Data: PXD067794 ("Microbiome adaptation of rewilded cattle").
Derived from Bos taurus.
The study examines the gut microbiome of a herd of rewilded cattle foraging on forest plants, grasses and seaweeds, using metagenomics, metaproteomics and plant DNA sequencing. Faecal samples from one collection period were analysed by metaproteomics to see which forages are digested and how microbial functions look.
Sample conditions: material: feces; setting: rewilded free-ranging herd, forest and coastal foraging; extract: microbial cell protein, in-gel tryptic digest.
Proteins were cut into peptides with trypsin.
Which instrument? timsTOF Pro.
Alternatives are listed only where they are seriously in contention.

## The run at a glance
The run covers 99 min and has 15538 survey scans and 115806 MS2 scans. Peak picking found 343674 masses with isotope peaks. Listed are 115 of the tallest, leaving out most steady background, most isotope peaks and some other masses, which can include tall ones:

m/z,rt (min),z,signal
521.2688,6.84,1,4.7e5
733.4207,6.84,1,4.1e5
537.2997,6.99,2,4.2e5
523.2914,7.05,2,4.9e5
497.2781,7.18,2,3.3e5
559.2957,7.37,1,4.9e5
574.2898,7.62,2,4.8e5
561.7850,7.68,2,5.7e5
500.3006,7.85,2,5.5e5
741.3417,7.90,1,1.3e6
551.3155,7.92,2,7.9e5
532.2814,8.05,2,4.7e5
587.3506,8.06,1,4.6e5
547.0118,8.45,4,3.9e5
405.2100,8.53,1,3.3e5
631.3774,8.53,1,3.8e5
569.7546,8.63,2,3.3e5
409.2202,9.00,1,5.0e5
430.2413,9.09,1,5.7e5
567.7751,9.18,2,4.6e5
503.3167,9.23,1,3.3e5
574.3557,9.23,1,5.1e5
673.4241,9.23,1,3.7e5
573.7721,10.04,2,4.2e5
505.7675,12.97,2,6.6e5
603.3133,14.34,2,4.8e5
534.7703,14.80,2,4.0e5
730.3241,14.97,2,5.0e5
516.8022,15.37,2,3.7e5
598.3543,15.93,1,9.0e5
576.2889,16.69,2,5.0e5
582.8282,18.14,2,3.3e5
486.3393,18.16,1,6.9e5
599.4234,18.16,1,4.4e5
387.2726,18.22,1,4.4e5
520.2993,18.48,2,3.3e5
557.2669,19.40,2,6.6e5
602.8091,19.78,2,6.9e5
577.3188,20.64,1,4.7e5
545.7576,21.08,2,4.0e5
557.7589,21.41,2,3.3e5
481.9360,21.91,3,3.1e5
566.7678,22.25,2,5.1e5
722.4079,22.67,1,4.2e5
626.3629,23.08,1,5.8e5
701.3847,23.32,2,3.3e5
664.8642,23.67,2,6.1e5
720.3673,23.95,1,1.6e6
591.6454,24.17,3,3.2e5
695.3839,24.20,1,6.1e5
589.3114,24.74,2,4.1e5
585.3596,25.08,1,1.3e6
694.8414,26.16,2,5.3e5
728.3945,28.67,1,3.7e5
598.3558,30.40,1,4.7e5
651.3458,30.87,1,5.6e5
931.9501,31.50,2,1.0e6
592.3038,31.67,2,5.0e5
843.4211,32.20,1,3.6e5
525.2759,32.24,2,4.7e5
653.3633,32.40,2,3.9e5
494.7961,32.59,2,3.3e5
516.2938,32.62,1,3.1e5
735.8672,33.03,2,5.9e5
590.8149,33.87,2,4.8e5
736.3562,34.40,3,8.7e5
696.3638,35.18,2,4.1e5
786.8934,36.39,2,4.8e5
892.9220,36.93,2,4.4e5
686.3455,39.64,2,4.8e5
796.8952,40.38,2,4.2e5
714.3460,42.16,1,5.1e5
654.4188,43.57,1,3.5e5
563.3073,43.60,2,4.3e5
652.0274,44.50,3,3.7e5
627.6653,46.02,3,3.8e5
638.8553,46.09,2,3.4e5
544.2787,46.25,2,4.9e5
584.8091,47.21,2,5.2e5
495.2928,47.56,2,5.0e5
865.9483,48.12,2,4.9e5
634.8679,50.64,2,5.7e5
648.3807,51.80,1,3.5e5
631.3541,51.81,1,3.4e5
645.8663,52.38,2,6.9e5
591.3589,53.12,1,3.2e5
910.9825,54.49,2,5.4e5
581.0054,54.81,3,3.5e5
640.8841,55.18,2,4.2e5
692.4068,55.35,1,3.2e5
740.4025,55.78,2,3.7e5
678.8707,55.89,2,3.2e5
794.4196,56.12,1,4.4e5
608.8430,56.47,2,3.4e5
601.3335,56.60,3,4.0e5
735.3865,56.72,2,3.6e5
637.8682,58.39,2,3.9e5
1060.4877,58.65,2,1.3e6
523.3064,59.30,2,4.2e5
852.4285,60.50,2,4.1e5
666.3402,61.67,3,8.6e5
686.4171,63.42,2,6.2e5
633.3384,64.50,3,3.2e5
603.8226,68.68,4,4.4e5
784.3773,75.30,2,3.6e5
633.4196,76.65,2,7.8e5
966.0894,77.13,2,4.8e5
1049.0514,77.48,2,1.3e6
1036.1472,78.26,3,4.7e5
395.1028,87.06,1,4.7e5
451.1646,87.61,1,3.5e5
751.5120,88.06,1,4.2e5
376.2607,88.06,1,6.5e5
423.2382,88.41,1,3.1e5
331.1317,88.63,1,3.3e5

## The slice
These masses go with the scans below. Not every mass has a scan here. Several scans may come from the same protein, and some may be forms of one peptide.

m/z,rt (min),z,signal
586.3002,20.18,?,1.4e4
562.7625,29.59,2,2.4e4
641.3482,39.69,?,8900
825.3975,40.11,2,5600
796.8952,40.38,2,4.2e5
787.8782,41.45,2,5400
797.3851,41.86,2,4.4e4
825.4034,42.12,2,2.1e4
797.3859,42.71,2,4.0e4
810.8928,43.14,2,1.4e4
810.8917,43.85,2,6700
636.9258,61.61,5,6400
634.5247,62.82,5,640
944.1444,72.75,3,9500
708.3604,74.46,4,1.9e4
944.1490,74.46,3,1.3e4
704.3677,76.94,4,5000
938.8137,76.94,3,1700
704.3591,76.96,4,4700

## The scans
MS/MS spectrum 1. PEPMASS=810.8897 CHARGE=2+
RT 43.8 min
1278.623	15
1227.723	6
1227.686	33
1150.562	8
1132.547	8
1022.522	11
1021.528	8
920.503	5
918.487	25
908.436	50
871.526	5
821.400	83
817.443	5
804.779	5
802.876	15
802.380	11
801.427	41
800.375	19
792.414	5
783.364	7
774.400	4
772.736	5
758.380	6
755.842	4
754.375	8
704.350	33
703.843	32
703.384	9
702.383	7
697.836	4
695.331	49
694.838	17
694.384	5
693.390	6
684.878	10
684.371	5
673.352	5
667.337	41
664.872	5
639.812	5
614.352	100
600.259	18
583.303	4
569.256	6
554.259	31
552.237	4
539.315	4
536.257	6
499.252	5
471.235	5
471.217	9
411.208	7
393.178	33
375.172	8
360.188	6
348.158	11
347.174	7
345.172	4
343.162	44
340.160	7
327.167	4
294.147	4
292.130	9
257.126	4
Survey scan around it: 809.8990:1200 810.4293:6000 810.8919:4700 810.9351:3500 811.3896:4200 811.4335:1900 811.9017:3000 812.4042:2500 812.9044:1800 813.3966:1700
Best match: DVQQT[+27.9949]LSPGDELYK
Assignment confidence: fairly high, 90%
What each peak is: 821.40: y7+ | 908.44: y8+ | 695.33: b6-H2O+ | 343.16: b3+ | 667.34: y5+ | 704.35: y12++ iso1 | 703.84: y12++ | 800.38: b7+ | 600.26: b5+ | 694.84: y12-H2O++ | 1278.62: y11+ | 802.88: p-NH3++ iso1 | 802.38: p-NH3++ | 471.22: b4+ | 1150.56: y10+ | 1021.53: y9+ | 1132.55: y10-H2O+ | 783.36: b7-NH3+ | 411.21: y7++ | 639.81: y11++ | 499.25: int QQT[+27.9949]L | 257.13: int QQ

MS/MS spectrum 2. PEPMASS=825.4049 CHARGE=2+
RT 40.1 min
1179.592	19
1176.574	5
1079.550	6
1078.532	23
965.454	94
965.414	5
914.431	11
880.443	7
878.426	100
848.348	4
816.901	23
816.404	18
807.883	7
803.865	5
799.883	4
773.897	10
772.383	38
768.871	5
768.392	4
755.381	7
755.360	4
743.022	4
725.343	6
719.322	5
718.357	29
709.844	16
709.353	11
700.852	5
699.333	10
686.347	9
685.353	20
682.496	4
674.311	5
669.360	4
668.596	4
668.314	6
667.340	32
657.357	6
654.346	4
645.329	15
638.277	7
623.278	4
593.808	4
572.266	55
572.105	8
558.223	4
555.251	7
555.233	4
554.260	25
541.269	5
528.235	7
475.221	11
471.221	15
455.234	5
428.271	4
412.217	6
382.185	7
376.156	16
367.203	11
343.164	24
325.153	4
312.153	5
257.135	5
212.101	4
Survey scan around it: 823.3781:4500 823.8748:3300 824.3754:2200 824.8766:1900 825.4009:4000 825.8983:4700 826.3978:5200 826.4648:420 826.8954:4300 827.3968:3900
Best match: DVQQTLSPGDELYK[+57.0215]
Assignment confidence: very low, 15%
Other possibilities: DVQQTLSPGD[+57.0215]ELYK, very low, 15%; DVQQTLSPGDE[+57.0215]LYK, very low, 10%
What each peak is, taking the likeliest candidate: 878.43: y7+ | 965.45: y8+ | 572.27: b5+ | 772.38: b7+ | 667.34: b6-H2O+ | 718.36: y12++ | 554.26: b5-H2O+ | 343.16: b3+ | 816.90: p-NH3++ | 1078.53: y9+ | 685.35: b6+ | 1179.59: y10+ | 816.40: p-H2O++ | 709.84: y12-NH3++ | 471.22: b4+ | 645.33: y11-H2O++ | 709.35: y12-H2O++ | 367.20: y2+ | 657.36: a6+ | 755.36: b7-NH3+ | 555.23: b5-NH3+ | 325.15: b3-H2O+

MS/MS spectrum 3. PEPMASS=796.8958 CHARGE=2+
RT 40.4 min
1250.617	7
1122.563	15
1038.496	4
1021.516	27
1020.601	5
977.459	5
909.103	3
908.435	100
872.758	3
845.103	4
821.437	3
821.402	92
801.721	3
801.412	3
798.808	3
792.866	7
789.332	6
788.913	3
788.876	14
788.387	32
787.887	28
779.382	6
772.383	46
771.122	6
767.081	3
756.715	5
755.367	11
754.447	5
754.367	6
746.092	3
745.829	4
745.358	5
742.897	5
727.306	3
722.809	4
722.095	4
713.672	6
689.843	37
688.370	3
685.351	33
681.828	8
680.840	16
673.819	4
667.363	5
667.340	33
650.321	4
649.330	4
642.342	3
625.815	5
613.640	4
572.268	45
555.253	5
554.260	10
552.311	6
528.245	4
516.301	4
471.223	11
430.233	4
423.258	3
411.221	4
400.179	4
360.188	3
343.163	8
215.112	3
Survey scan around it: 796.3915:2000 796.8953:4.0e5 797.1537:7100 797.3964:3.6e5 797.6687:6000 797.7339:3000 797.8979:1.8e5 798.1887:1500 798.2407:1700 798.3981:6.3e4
Relative to scan 1, this peptide measures about 27.99 Da lighter. Shared peaks include that scan's b3+, b4+, y5+, y7+, y8+ and y9+. Shifted by that mass, divided by the ion's charge: scan 1's b5+ to 572.27, b7+ to 772.38, y10+ to 1122.56, y11+ to 1250.62, y11++ to 625.82.
Best match: DVQQTLSPGDELYK
Assignment confidence: high, 99%
What each peak is: 908.44: y8+ | 821.40: y7+ | 772.38: b7+ | 572.27: b5+ | 689.84: y12++ | 667.34: y5+ | 685.35: b6+ | 788.39: p-NH3++ | 787.89: p-H2O++ | 1021.52: y9+ | 680.84: y12-H2O++ | 1122.56: y10+ | 755.37: b7-NH3+ | 471.22: b4+ | 554.26: b5-H2O+ | 343.16: b3+ | 1250.62: y11+ | 754.37: b7-H2O+ | 552.31: y4+ | 625.82: y11++ | 649.33: y5-H2O+ | 423.26: y3+

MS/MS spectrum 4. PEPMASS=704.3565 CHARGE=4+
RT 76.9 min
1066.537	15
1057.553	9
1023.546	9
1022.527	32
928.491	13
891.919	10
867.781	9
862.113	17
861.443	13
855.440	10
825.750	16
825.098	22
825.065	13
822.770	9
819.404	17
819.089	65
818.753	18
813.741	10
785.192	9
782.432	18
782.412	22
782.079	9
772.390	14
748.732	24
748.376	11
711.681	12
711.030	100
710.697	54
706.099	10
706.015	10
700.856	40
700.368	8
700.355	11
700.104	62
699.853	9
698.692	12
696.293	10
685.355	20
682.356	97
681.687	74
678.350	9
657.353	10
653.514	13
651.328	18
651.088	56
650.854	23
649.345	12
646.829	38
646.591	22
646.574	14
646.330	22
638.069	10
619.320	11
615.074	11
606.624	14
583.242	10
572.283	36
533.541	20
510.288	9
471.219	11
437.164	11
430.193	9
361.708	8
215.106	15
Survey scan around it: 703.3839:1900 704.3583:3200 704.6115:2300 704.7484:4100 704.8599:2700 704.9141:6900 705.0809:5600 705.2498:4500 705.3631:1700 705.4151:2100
Compared with scan 3, the neutral mass is about 1221.62 Da heavier. The peaks in common include that scan's b4+, b6+ and b7+.
Best match: DVQQTLSPGDELYKIIQQWPHYR
Assignment confidence: medium, 80%
What each peak is: 711.03: y17+++ iso1 | 681.69: y16+++ | 700.10: p-NH3++++ | 710.70: y17+++ | 572.28: y4+ | 782.41: y19+++ iso1 | 685.36: b6+ | 215.11: b2+ | 772.39: b7+ | 649.35: y15+++ | 471.22: b4+ | 700.36: p-NH3++++ iso1 | 699.85: p-H2O++++ | 782.08: y19+++

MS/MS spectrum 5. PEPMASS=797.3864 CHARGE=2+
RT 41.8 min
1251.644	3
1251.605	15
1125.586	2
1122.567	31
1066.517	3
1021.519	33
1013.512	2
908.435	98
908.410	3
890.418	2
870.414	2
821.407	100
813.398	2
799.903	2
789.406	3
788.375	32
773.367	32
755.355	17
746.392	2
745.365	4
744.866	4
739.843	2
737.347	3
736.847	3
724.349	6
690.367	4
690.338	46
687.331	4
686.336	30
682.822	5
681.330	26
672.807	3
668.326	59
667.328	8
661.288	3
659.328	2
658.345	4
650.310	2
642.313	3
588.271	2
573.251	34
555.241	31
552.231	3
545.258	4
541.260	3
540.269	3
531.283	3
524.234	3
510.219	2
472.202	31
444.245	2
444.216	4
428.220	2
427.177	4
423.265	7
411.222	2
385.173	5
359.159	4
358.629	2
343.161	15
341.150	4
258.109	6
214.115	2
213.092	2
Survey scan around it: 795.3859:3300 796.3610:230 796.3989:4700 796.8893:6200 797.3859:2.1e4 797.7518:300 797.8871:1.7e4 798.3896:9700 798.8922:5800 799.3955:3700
Against scan 3, the neutral mass is about 0.98 Da heavier. The peaks in common include that scan's b3+, y3+, y5+, y7+, y8+, y9+ and y10+. Shifted by that mass: that scan's b4+ to 472.20, b5+ to 573.25, b6+ to 686.34, b7+ to 773.37, y11+ to 1251.61.
Best match: DVQQ[+0.9840]TLSPGDELYK
Assignment confidence: high, 99%
What each peak is: 821.41: y7+ | 908.44: y8+ | 668.33: b6-H2O+ | 690.34: y12++ | 573.25: b5+ | 1021.52: y9+ | 773.37: b7+ | 788.38: p-H2O++ | 1122.57: y10+ | 472.20: b4+ | 555.24: b5-H2O+ | 686.34: b6+ | 681.33: y12-H2O++ | 755.36: b7-H2O+ | 343.16: b3+ | 1251.61: y11+ | 667.33: y5+ | 423.27: y3+ | 724.35: y6+ | 258.11: int QQ[+0.9840] | 545.26: a5+ | 359.16: int QQ[+0.9840]T | 890.42: y8-H2O+ | 870.41: b8+

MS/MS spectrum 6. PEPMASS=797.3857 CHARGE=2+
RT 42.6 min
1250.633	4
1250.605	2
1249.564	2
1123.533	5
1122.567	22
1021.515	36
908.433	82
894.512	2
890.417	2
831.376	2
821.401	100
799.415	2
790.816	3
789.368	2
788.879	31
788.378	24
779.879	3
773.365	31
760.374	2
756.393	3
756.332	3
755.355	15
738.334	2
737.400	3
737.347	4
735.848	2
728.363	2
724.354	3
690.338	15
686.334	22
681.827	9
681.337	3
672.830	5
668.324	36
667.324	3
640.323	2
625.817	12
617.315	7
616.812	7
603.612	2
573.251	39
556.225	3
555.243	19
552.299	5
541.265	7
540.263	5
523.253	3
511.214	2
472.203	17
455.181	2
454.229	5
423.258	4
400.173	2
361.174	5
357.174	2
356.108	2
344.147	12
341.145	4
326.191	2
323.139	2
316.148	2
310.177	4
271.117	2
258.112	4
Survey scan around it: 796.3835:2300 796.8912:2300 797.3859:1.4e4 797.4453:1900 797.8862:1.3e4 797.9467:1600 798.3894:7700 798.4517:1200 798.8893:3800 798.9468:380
Same precursor as scan 5. A modification may sit on another residue here, which would move the fragments between the two sites. Recurring here: that scan's y3+, y5+, y6+, y7+, y8+, y9+, y10+ and y12++.
Best match: DVQ[+0.9840]QTLSPGDELYK
Assignment confidence: high, 99%
What each peak is: 821.40: y7+ | 908.43: y8+ | 573.25: b5+ | 1021.52: y9+ | 668.32: b6-H2O+ | 788.88: p-NH3++ | 773.37: b7+ | 788.38: p-H2O++ | 686.33: b6+ | 1122.57: y10+ | 555.24: b5-H2O+ | 472.20: b4+ | 690.34: y12++ | 755.36: b7-H2O+ | 344.15: b3+ | 625.82: y11++ | 681.83: y12-NH3++ | 617.32: y11-H2O++ iso1 | 616.81: y11-H2O++ | 552.30: y4+ | 1250.63: y11+ | 423.26: y3+ | 310.18: y2+ | 756.33: b7-NH3+ | 556.23: b5-NH3+ | 681.34: y12-H2O++ | 724.35: y6+ | 667.32: y5+ | 357.17: int VQ[+0.9840]Q | 316.15: a3+ | 890.42: y8-H2O+ | 455.18: b4-NH3+

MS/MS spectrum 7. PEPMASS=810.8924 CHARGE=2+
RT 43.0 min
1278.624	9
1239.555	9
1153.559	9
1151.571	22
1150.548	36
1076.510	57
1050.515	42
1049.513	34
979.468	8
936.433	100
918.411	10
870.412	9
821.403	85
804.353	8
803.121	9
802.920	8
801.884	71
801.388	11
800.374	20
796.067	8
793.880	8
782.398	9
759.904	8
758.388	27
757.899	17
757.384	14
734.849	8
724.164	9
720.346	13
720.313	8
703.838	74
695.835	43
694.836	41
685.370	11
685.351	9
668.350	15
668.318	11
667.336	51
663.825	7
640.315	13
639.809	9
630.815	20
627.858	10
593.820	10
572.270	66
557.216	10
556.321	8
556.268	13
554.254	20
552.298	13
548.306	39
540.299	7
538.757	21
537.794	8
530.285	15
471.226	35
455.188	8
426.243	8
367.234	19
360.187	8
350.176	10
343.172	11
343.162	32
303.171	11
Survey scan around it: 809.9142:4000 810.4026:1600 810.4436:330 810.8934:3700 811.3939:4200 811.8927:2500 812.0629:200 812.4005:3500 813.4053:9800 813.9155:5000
Same precursor as scan 1. A modification may sit on another residue here, which would move the fragments between the two sites. Recurring here: scan 1's b4+, b7+, y5+, y7+, y10+, y11+, y11++ and y12++.
Best match: DVQQTLS[+27.9949]PGDELYK
Assignment confidence: fairly high, 90%
What each peak is: 936.43: y8+ | 821.40: y7+ | 703.84: y12++ | 801.88: p-H2O++ | 572.27: b5+ | 667.34: y5+ | 1050.52: y9+ iso1 | 694.84: y12-H2O++ | 1150.55: y10+ | 471.23: b4+ | 1049.51: y9+ | 343.16: b3+ | 554.25: b5-H2O+ | 800.37: b7+ | 630.82: y11-H2O++ | 640.32: y11++ iso1 | 552.30: y4+ | 668.32: b6-NH3+ | 918.41: y8-H2O+ | 685.35: b6+ | 1278.62: y11+ | 639.81: y11++

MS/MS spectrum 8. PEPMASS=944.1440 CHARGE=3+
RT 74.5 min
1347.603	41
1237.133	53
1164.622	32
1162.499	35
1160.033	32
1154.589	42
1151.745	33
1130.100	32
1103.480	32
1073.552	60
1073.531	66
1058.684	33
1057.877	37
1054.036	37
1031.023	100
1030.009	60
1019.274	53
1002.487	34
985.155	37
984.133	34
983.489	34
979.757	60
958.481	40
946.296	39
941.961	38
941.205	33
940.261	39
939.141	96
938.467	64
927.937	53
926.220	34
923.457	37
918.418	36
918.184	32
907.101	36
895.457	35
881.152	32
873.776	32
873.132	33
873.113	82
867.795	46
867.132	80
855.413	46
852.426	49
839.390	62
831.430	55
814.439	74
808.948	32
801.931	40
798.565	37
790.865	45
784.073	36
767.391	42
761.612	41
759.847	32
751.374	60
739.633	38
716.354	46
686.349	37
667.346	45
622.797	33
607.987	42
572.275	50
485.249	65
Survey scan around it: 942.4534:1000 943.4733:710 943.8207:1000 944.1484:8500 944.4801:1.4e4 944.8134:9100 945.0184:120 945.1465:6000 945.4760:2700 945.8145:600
Best match: no confident match

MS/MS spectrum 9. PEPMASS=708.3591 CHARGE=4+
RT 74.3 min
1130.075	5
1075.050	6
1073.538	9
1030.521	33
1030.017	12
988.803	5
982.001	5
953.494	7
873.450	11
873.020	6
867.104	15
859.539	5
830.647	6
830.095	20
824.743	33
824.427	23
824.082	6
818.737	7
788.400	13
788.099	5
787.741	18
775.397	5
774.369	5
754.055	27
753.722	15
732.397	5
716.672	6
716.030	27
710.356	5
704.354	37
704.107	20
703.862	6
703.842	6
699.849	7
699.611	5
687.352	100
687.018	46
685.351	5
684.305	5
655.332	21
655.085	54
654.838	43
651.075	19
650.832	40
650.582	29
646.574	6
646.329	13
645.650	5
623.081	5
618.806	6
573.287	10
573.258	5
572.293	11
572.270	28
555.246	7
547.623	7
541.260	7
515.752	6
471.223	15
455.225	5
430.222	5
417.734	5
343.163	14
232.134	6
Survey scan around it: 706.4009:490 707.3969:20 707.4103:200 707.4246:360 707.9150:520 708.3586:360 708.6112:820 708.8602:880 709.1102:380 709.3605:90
Best match: DVQQTLSPGDELYKIIQQW[+15.9949]PHYR
Assignment confidence: very low, 35%
What each peak is: 687.35: y16+++ iso1 | 655.09: y21++++ iso1 | 687.02: y16+++ | 654.84: y21++++ | 704.35: p-NH3++++ iso1 | 572.27: b5+ | 716.03: y17+++ | 754.06: y18+++ iso1 | 655.33: y21++++ iso2 | 704.11: p-NH3++++ | 830.10: y20+++ | 471.22: b4+ | 753.72: y18+++ | 343.16: b3+ | 1030.02: y16++ | 572.29: y4+ | 1073.54: y17++ | 555.25: b5-NH3+ | 515.75: y7++ | 703.86: p-H2O++++ | 685.35: b6+ | 1130.08: b19++ | 774.37: y5+

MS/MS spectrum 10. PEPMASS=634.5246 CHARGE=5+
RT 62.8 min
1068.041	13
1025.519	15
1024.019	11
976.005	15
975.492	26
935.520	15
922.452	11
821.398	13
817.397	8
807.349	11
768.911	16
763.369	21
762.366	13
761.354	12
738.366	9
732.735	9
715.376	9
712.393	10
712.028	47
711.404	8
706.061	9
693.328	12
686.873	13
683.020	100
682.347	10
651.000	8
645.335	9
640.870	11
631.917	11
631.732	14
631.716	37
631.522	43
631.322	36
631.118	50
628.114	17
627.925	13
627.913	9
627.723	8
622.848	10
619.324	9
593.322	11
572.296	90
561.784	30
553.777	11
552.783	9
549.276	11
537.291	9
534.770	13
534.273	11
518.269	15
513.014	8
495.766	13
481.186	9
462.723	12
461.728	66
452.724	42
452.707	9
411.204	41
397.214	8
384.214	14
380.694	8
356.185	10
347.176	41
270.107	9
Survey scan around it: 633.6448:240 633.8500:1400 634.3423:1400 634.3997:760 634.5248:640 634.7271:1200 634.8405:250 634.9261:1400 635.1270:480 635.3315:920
Best match: GHRDVQQTLSPGDELYKIIQQW[+3.9949]PHYR
Assignment confidence: low, 40%
What each peak is: 683.02: y16+++ | 572.30: y4+ | 461.73: b8++ | 631.12: p-NH3^5 | 712.03: y17+++ | 631.52: p-NH3^5 iso2 | 452.72: b8-H2O++ | 411.20: b7++ | 347.18: b6++ | 631.32: p-NH3^5 iso1 | 561.78: b10++ | 975.49: y15++ | 518.27: b9++ | 762.37: y5+ | 686.87: y10++ | 821.40: b7+ | 922.45: b8+ | 593.32: y13+++ | 1024.02: y16++ | 552.78: b10-H2O++ | 270.11: int PGD | 817.40: b15++

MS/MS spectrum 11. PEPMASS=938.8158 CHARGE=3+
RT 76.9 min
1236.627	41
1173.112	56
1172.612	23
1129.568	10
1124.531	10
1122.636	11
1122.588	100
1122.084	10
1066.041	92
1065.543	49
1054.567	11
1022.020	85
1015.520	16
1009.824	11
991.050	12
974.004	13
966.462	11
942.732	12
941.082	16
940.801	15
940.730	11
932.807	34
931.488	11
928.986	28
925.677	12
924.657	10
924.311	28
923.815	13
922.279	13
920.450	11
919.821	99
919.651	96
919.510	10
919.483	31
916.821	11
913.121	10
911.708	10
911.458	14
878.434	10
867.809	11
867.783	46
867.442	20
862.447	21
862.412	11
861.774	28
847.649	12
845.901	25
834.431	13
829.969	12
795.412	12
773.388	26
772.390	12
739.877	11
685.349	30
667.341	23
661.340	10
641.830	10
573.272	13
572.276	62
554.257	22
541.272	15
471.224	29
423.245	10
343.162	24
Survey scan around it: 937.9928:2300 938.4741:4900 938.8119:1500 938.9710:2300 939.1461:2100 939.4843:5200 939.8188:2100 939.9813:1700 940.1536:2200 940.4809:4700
Compared with scan 3, this peptide measures about 1221.65 Da heavier. The peaks in common include scan 3's b3+, b4+, b5+, b6+ and b7+. Moved by the same mass, divided by the ion's charge: scan 3's y11++ to 1236.63 (y20++ here).
Best match: DVQQTLSPGDELYKIIQQWPHYR
Assignment confidence: fairly high, 90%
What each peak is: 1066.04: y17++ iso1 | 1022.02: y16++ | 572.28: b5+ | 1173.11: y19++ iso1 | 1065.54: y17++ | 1236.63: y20++ | 932.81: p-H2O+++ | 685.35: b6+ | 471.22: b4+ | 343.16: b3+ | 667.34: b6-H2O+ | 1172.61: y19++ | 554.26: b5-H2O+ | 772.39: b7+ | 1122.08: b19++

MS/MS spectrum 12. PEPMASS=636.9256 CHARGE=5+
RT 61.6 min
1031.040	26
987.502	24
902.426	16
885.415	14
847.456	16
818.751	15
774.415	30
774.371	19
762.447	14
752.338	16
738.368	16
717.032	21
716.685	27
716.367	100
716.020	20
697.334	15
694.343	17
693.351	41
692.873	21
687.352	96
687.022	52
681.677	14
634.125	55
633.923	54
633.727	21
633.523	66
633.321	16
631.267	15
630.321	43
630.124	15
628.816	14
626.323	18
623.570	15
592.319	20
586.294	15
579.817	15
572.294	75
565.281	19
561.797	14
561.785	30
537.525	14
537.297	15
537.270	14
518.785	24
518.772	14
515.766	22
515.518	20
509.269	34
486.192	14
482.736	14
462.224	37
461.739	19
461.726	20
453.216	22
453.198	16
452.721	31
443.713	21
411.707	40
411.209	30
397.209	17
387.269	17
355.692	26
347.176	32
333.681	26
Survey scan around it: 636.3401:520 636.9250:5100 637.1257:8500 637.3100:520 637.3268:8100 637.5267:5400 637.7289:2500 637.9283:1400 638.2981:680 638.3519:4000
Best match: GHRDVQQTLSPGDELYKIIQQW[+15.9949]PHYR
Assignment confidence: low, 40%
What each peak is: 687.35: y16+++ iso1 | 572.29: y4+ | 633.52: p-NH3^5 | 634.13: p-NH3^5 iso3 | 633.92: p-NH3^5 iso2 | 687.02: y16+++ | 630.32: b12-NH3++ | 693.35: b6+ | 509.27: b9-H2O++ | 347.18: b6++ | 452.72: b8-H2O++ | 561.79: b10++ | 411.21: b7++ | 774.42: y11++ | 453.22: b8-NH3++ | 692.87: y10++ | 633.73: p-NH3^5 iso1 | 716.02: y17+++ | 461.73: b8++ | 565.28: b5+ | 774.37: y5+ | 902.43: y6+ | 633.32: p-H2O^5 | 752.34: b14-NH3++ | 885.42: y6-NH3+

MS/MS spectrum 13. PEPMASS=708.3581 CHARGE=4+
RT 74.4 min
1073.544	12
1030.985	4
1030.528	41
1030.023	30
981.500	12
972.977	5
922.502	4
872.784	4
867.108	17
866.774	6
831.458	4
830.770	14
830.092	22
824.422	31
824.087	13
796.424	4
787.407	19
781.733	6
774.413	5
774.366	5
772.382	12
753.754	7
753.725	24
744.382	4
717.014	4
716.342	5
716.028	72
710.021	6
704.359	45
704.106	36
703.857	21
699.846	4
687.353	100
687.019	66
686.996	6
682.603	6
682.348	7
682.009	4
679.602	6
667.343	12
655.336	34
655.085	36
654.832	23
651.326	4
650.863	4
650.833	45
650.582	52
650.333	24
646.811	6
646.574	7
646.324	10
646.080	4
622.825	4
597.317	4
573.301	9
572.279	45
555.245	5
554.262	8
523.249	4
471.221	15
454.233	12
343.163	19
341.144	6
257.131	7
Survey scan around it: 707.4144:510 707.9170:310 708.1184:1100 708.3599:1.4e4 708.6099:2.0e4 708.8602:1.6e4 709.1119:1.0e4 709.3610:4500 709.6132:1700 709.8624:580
Against scan 11, this peptide measures about 15.98 Da heavier. Shared peaks include scan 11's b3+, b4+ and b7+. Shifted by that mass, divided by the ion's charge: that scan's y16++ to 1030.02, y17++ to 1073.54.
Best match: DVQQTLSPGDELYKIIQQW[+15.9949]PHYR
Assignment confidence: low, 60%
Other possibilities: DVQQTLSPGDELYKIIQQWP[+15.9949]HYR, very low, 5%
What each peak is, taking the likeliest candidate: 687.35: y16+++ iso1 | 716.03: y17+++ | 687.02: y16+++ | 704.36: p-NH3++++ iso1 | 572.28: y8++ | 1030.53: y16++ iso1 | 704.11: p-NH3++++ | 655.09: y21++++ iso1 | 655.34: y21++++ iso2 | 1030.02: y16++ | 753.73: y18+++ | 654.83: y21++++ | 830.09: y20+++ | 703.86: p-H2O++++ | 787.41: y19+++ | 343.16: b3+ | 471.22: b4+ | 981.50: y15++ | 1073.54: y17++ | 772.38: b7+ | 667.34: b6-H2O+ | 554.26: b5-H2O+ | 679.60: y22++++ | 555.25: b5-NH3+ | 774.37: y5+ | 774.41: y11++ | 972.98: y15-NH3++ | 622.83: y20++++ | 597.32: y13+++ | 872.78: y21+++

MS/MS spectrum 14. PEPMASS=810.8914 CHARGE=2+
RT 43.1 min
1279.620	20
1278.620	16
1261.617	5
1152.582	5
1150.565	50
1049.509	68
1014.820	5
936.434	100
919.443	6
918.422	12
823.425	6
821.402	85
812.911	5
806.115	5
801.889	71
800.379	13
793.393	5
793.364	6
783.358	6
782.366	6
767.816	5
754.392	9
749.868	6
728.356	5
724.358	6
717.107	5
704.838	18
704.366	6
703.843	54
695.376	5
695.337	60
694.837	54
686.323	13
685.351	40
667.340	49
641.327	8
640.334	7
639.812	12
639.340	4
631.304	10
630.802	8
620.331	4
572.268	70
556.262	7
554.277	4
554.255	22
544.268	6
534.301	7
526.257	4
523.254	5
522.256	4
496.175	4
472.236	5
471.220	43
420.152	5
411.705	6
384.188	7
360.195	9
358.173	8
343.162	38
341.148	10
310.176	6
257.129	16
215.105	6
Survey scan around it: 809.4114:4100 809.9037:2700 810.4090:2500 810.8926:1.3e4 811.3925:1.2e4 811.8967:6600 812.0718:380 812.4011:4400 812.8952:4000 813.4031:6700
Same precursor as scan 7 and at about the same time. Shared peaks include that scan's b7+, y7+, y8+, y9+, y10+, y11+, y11++ and y12++.
Best match: DVQQTLS[+27.9949]PGDELYK
Assignment confidence: fairly high, 90%
What each peak is: 936.43: y8+ | 821.40: y7+ | 801.89: p-H2O++ | 572.27: b5+ | 1049.51: y9+ | 695.34: y12-NH3++ | 703.84: y12++ | 694.84: y12-H2O++ | 1150.57: y10+ | 471.22: b4+ | 685.35: b6+ | 343.16: b3+ | 554.26: b5-H2O+ | 1279.62: y11+ iso1 | 1278.62: y11+ | 800.38: b7+ | 639.81: y11++ | 918.42: y8-H2O+ | 631.30: y11-NH3++ | 630.80: y11-H2O++ | 358.17: int QQT | 310.18: y2+ | 724.36: y6+ | 782.37: b7-H2O+ | 783.36: b7-NH3+ | 215.11: b2+

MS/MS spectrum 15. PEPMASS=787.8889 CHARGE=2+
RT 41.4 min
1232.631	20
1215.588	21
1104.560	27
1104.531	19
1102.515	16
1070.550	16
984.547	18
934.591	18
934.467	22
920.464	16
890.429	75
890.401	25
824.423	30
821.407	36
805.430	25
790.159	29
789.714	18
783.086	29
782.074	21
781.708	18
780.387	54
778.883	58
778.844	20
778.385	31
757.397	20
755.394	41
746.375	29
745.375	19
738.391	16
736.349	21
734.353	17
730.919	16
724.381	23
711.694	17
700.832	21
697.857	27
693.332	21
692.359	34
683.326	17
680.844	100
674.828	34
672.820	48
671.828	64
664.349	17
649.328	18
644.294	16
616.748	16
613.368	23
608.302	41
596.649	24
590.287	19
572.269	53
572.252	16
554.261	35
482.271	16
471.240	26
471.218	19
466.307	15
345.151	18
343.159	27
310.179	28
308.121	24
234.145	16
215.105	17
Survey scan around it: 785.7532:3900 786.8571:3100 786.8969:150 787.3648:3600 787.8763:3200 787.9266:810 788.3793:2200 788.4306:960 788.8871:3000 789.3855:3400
Against scan 3, this peptide measures about 18.01 Da lighter. Recurring here: scan 3's b3+, b4+, b5+ and y7+. Moved by the same mass, divided by the ion's charge: that scan's y8+ to 890.43, y10+ to 1104.56, y12++ to 680.84.
Best match: DVQQTLS[-18.0106]PGDELYK
Assignment confidence: fairly high, 90%
What each peak is: 680.84: y12++ | 890.43: y8+ | 671.83: y12-H2O++ | 778.88: p-H2O++ | 572.27: b5+ | 608.30: y11-NH3++ | 821.41: y7+ | 554.26: b5-H2O+ | 310.18: y2+ | 1104.56: y10+ | 343.16: b3+ | 1215.59: y11-NH3+ | 736.35: b7-H2O+ | 1232.63: y11+ | 471.22: b4+ | 649.33: y5-H2O+ | 215.11: b2+

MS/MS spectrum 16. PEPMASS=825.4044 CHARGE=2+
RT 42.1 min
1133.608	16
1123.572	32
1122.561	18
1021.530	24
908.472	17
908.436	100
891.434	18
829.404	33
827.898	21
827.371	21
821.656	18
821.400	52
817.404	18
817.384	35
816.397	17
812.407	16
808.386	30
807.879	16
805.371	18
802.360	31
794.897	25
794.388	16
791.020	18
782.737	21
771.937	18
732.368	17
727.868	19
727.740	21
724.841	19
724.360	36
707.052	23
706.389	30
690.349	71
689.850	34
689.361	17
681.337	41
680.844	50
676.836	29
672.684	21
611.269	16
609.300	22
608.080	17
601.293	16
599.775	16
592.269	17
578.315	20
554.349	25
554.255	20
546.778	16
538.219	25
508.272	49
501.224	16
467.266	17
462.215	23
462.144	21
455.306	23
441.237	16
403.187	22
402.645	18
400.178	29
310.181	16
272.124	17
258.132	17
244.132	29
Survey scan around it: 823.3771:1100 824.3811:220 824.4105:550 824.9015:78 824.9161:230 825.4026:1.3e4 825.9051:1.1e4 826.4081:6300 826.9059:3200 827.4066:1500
Compared with scan 3, this peptide measures about 57.02 Da heavier. The peaks in common include scan 3's y7+, y8+, y9+, y10+ and y12++. Moved by the same mass: scan 3's b3+ to 400.18, b7+ to 829.40, y5+ to 724.36 (y6+ here).
Best match: [+57.0215]-DVQQTLSPGDELYK
Assignment confidence: medium, 65%
Other possibilities: D[+57.0215]VQQTLSPGDELYK, very low, 5%
What each peak is, taking the likeliest candidate: 908.44: y8+ | 821.40: y7+ | 680.84: y12-H2O++ | 681.34: y12-NH3++ | 724.36: y6+ | 689.85: y12++ | 829.40: b7+ | 244.13: a2+ | 400.18: b3+ | 1021.53: y9+ | 1122.56: y10+ | 272.12: b2+ | 816.40: p-H2O++ | 611.27: b5-H2O+ | 310.18: y2+

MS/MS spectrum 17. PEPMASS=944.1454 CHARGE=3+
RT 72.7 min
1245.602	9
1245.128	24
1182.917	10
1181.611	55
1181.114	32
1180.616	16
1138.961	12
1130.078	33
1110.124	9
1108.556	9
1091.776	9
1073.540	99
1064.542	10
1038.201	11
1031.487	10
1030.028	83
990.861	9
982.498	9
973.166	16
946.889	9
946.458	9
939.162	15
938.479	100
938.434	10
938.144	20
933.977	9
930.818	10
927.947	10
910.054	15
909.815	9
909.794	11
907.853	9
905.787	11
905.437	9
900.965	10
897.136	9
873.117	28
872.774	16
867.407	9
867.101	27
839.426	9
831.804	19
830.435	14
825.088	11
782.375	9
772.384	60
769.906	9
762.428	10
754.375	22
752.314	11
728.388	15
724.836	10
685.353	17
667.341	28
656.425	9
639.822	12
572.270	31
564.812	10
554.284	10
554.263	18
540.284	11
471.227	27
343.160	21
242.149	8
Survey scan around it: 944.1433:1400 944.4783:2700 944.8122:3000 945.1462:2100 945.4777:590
Best match: DVQQTLSPGDELYKIIQQW[+15.9949]PHYR
Assignment confidence: very low, 20%
Other possibilities: DVQQTLSP[+15.9949]GDELYKIIQQWPHYR, very low, 15%
What each peak is, taking the likeliest candidate: 938.48: p-NH3+++ | 1073.54: y17++ | 1030.03: y16++ | 772.38: b7+ | 1181.61: y19++ iso2 | 1130.08: b19++ | 1181.11: y19++ iso1 | 572.27: b5+ | 667.34: b6-H2O+ | 471.23: b4+ | 754.38: b7-H2O+ | 343.16: b3+ | 938.14: p-H2O+++ | 554.26: b5-H2O+ | 685.35: b6+ | 1180.62: y19++ | 1064.54: y17-H2O++ | 554.28: y4-H2O+ | 900.97: b16++ | 242.15: int IQ

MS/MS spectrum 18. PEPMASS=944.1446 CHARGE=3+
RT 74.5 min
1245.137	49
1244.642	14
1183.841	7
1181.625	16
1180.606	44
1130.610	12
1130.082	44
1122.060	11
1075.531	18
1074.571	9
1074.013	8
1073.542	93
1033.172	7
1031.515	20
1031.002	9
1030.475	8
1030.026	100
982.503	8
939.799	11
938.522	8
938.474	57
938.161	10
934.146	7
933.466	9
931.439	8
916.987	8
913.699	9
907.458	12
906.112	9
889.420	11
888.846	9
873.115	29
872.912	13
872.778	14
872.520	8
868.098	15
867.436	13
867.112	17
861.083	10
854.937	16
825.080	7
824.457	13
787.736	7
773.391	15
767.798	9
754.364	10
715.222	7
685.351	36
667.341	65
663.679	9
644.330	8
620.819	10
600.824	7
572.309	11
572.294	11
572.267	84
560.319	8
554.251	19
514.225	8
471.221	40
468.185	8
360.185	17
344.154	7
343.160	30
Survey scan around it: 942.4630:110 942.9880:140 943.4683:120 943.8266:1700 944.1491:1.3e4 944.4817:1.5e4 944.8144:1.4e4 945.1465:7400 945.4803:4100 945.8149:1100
Best match: DVQQTLSPGDELYKIIQQW[+15.9949]PHYR
Assignment confidence: very low, 30%
Other possibilities: DVQQTLSP[+15.9949]GDELYKIIQQWPHYR, very low, 10%
What each peak is, taking the likeliest candidate: 1030.03: y16++ | 1073.54: y17++ | 572.27: b5+ | 667.34: b6-H2O+ | 938.47: p-NH3+++ | 1130.08: b19++ | 1180.61: y19++ | 471.22: b4+ | 685.35: b6+ | 343.16: b3+ | 873.12: y21+++ iso1 | 554.25: b5-H2O+ | 1244.64: y20++ | 872.78: y21+++ | 572.29: y4+ | 754.36: b7-H2O+ | 1030.48: y7+

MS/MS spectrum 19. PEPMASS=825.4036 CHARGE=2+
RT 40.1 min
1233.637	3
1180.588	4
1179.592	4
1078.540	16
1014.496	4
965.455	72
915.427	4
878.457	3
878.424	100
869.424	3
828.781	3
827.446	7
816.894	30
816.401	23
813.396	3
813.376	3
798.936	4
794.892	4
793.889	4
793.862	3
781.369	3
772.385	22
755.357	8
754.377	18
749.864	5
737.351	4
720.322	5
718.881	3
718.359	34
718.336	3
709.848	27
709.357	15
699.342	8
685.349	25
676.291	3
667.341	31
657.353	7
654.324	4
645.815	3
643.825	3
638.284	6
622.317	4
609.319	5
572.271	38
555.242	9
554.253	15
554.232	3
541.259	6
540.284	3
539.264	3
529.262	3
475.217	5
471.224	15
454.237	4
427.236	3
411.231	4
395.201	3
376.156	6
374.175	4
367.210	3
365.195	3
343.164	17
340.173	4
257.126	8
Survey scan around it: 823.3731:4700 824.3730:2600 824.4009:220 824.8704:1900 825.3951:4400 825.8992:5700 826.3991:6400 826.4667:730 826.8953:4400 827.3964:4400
Compared with scan 3, the neutral mass is about 57.02 Da heavier. Recurring here: scan 3's b3+, b4+, b5+, b6+ and b7+. Moved by the same mass: that scan's y4+ to 609.32, y7+ to 878.42, y8+ to 965.46, y9+ to 1078.54, y10+ to 1179.59.
Best match: DVQQTLSPGDE[+57.0215]LYK
Assignment confidence: low, 50%
Other possibilities: DVQQTLSPGDELYK[+57.0215], very low, 15%; DVQQTLSPGD[+57.0215]ELYK, very low, 5%
What each peak is, taking the likeliest candidate: 878.42: y7+ | 965.46: y8+ | 572.27: b5+ | 718.36: y12++ | 667.34: b6-H2O+ | 816.89: p-NH3++ | 709.85: y12-NH3++ | 685.35: b6+ | 816.40: p-H2O++ | 772.39: b7+ | 754.38: b7-H2O+ | 343.16: b3+ | 1078.54: y9+ | 554.25: b5-H2O+ | 471.22: b4+ | 709.36: y12-H2O++ | 555.24: b5-NH3+ | 755.36: b7-NH3+ | 257.13: int QQ | 657.35: a6+ | 609.32: y4+ | 1180.59: y10+ iso1 | 654.32: y11++ | 1179.59: y10+ | 869.42: b8+ | 645.82: y11-NH3++ | 781.37: y6+

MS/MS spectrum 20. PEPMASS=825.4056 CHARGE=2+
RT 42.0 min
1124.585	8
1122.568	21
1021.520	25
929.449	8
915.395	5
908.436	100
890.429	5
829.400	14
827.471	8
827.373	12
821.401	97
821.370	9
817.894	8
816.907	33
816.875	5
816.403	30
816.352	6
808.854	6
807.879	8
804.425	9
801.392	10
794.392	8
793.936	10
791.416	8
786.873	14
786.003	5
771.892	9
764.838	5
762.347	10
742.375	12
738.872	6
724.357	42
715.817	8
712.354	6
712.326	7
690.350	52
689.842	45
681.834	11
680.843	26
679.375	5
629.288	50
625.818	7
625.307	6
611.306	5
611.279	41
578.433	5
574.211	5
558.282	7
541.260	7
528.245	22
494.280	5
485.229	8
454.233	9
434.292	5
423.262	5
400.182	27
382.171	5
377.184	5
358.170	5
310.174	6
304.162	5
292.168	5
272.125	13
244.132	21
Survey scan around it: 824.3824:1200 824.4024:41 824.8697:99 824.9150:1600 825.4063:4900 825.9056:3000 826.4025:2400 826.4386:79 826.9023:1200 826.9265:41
Relative to scan 3, the neutral mass is about 57.02 Da heavier. The peaks in common include scan 3's y3+, y7+, y8+, y9+, y10+, y11++ and y12++. Moved by the same mass: scan 3's b3+ to 400.18, b4+ to 528.25, b5+ to 629.29, b6+ to 742.38, b7+ to 829.40.
Best match: [+57.0215]-DVQQTLSPGDELYK
Assignment confidence: medium, 70%
What each peak is: 908.44: y8+ | 821.40: y7+ | 690.35: y12++ iso1 | 629.29: b5+ | 689.84: y12++ | 724.36: y6+ | 611.28: b5-H2O+ | 816.91: p-H2O++ iso1 | 816.40: p-H2O++ | 400.18: b3+ | 680.84: y12-H2O++ | 1021.52: y9+ | 528.25: b4+ | 1122.57: y10+ | 244.13: a2+ | 829.40: b7+ | 272.13: b2+ | 742.38: b6+ | 625.82: y11++ | 310.17: y2+ | 382.17: b3-H2O+ | 358.17: int QQT | 423.26: y3+ | 890.43: y8-H2O+ | 292.17: y2-H2O+

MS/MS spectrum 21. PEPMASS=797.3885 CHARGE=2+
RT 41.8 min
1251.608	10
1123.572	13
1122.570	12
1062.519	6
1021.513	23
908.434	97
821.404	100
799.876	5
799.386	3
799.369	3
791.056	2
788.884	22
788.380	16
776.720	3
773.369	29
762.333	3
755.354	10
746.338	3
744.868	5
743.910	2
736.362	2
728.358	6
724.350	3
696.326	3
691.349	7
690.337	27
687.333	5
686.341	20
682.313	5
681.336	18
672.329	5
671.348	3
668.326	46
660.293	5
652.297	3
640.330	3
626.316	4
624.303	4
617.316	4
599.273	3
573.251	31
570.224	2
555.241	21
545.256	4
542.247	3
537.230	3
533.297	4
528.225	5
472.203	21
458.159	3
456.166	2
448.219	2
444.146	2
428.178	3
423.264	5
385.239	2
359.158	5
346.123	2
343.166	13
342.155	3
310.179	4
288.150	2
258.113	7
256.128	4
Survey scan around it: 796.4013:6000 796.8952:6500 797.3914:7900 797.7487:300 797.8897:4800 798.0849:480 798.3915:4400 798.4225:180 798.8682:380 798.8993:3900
Same precursor as scan 5 and at about the same time. Shared peaks include scan 5's y3+, y6+, y7+, y8+, y9+, y10+, y11+ and y12++.
Best match: DVQQ[+0.9840]TLSPGDELYK
Assignment confidence: high, 99%
What each peak is: 821.40: y7+ | 908.43: y8+ | 668.33: b6-H2O+ | 573.25: b5+ | 773.37: b7+ | 690.34: y12++ | 1021.51: y9+ | 788.88: p-H2O++ iso1 | 555.24: b5-H2O+ | 472.20: b4+ | 686.34: b6+ | 681.34: y12-H2O++ | 788.38: p-H2O++ | 343.17: b3+ | 1123.57: y10+ iso1 | 1122.57: y10+ | 1251.61: y11+ | 755.35: b7-H2O+ | 359.16: int QQ[+0.9840]T | 423.26: y3+ | 545.26: a5+ | 310.18: y2+ | 626.32: y11++ | 724.35: y6+

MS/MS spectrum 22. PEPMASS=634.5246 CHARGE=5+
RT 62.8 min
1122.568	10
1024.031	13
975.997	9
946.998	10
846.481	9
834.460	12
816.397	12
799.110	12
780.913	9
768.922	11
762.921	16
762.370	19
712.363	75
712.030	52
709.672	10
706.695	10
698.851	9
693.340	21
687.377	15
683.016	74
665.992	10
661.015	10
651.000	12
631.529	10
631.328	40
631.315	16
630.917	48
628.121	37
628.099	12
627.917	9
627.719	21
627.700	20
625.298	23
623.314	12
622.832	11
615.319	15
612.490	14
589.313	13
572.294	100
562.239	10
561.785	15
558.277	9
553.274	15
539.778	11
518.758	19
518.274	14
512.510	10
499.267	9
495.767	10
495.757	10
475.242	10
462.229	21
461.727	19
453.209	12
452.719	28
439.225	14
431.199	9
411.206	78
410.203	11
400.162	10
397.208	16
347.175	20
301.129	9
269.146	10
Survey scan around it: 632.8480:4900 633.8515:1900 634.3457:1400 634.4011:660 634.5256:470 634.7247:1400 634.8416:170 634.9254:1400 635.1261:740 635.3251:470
Best match: GHRDVQQTLSPGDELYKIIQQW[+3.9949]PHYR
Assignment confidence: low, 40%
What each peak is: 572.29: y4+ | 411.21: b7++ | 712.36: y17+++ iso1 | 683.02: y16+++ | 712.03: y17+++ | 630.92: p-H2O^5 | 452.72: b8-H2O++ | 462.23: b8++ iso1 | 693.34: b6+ | 347.18: b6++ | 461.73: b8++ | 762.37: y5+ | 561.79: b10++ | 553.27: b10-NH3++ | 518.27: b9++ | 1024.03: y16++ | 453.21: b8-NH3++ | 622.83: y9++ | 475.24: y3+ | 1122.57: b10+ | 947.00: y14++ | 499.27: int RDVQ | 301.13: int HY

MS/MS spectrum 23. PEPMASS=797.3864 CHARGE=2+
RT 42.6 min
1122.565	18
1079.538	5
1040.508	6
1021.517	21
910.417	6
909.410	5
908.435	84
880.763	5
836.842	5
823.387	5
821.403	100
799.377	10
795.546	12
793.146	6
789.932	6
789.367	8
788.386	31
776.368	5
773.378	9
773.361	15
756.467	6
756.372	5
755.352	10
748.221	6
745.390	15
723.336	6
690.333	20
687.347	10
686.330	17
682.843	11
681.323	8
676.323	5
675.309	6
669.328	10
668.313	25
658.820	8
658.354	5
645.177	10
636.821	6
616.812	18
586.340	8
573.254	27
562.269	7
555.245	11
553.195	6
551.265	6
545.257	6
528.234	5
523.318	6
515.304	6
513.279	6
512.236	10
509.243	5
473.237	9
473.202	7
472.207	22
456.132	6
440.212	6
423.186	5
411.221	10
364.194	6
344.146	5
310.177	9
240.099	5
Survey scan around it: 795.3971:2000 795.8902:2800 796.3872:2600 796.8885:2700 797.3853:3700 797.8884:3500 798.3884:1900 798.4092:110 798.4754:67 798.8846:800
The same precursor as scan 5. A modification may sit on another residue here, which would move the fragments between the two sites. Shared peaks include scan 5's b5+, b6+, b7+, y7+, y8+, y9+, y10+ and y12++.
Best match: DVQ[+0.9840]QTLSPGDELYK
Assignment confidence: fairly high, 90%
Other possibilities: DVQQ[+0.9840]TLSPGDELYK, very low, 10%
What each peak is, taking the likeliest candidate: 821.40: y7+ | 908.44: y8+ | 788.39: p-H2O++ | 573.25: b5+ | 668.31: b6-H2O+ | 472.21: b4+ | 1021.52: y9+ | 690.33: y12++ | 616.81: y11-H2O++ | 1122.57: y10+ | 686.33: b6+ | 773.36: b7+ | 555.25: b5-H2O+ | 755.35: b7-H2O+ | 512.24: int PGDEL | 310.18: y2+ | 681.32: y12-H2O++ | 910.42: b9-NH3+ | 545.26: a5+ | 344.15: b3+

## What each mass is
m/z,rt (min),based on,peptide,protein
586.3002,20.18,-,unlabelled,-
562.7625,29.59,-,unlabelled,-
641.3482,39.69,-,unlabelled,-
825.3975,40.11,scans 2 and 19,DVQQTLSPGDE[+57.0215]LYK (uncertain),"PGLYRP1, if the peptide is right"
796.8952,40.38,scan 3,DVQQTLSPGDELYK,PGLYRP1
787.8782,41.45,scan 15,DVQQTLS[-18.0106]PGDELYK,PGLYRP1
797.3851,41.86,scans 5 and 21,DVQQ[+0.9840]TLSPGDELYK,PGLYRP1
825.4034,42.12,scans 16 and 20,[+57.0215]-DVQQTLSPGDELYK (uncertain),"PGLYRP1, if the peptide is right"
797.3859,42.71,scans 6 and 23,DVQ[+0.9840]QTLSPGDELYK,PGLYRP1
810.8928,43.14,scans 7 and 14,DVQQTLS[+27.9949]PGDELYK,PGLYRP1
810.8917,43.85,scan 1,DVQQT[+27.9949]LSPGDELYK,PGLYRP1
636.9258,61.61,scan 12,GHRDVQQTLSPGDELYKIIQQW[+15.9949]PHYR (only a guess),"PGLYRP1, if the peptide is right"
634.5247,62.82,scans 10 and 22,GHRDVQQTLSPGDELYKIIQQW[+3.9949]PHYR (only a guess),"PGLYRP1, if the peptide is right"
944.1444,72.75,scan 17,DVQQTLSPGDELYKIIQQW[+15.9949]PHYR (only a guess),"PGLYRP1, if the peptide is right"
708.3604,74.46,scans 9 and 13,DVQQTLSPGDELYKIIQQW[+15.9949]PHYR (uncertain),"PGLYRP1, if the peptide is right"
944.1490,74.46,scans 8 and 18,DVQQTLSPGDELYKIIQQW[+15.9949]PHYR (only a guess),"PGLYRP1, if the peptide is right"
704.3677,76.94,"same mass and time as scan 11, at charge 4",DVQQTLSPGDELYKIIQQWPHYR,PGLYRP1
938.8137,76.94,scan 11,DVQQTLSPGDELYKIIQQWPHYR,PGLYRP1
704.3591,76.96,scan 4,DVQQTLSPGDELYKIIQQWPHYR (uncertain),"PGLYRP1, if the peptide is right"

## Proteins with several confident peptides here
- Scans 1, 3, 5, 6, 7, 11, 14, 15, 21 and 23: 2 peptides of Peptidoglycan recognition protein 1 (PGLYRP1, Q8SPP7). These scans cover residues 166-188 of its 190 residues. Scans 2, 4, 9, 10, 12, 13, 16, 17, 18, 19, 20 and 22 may belong here too.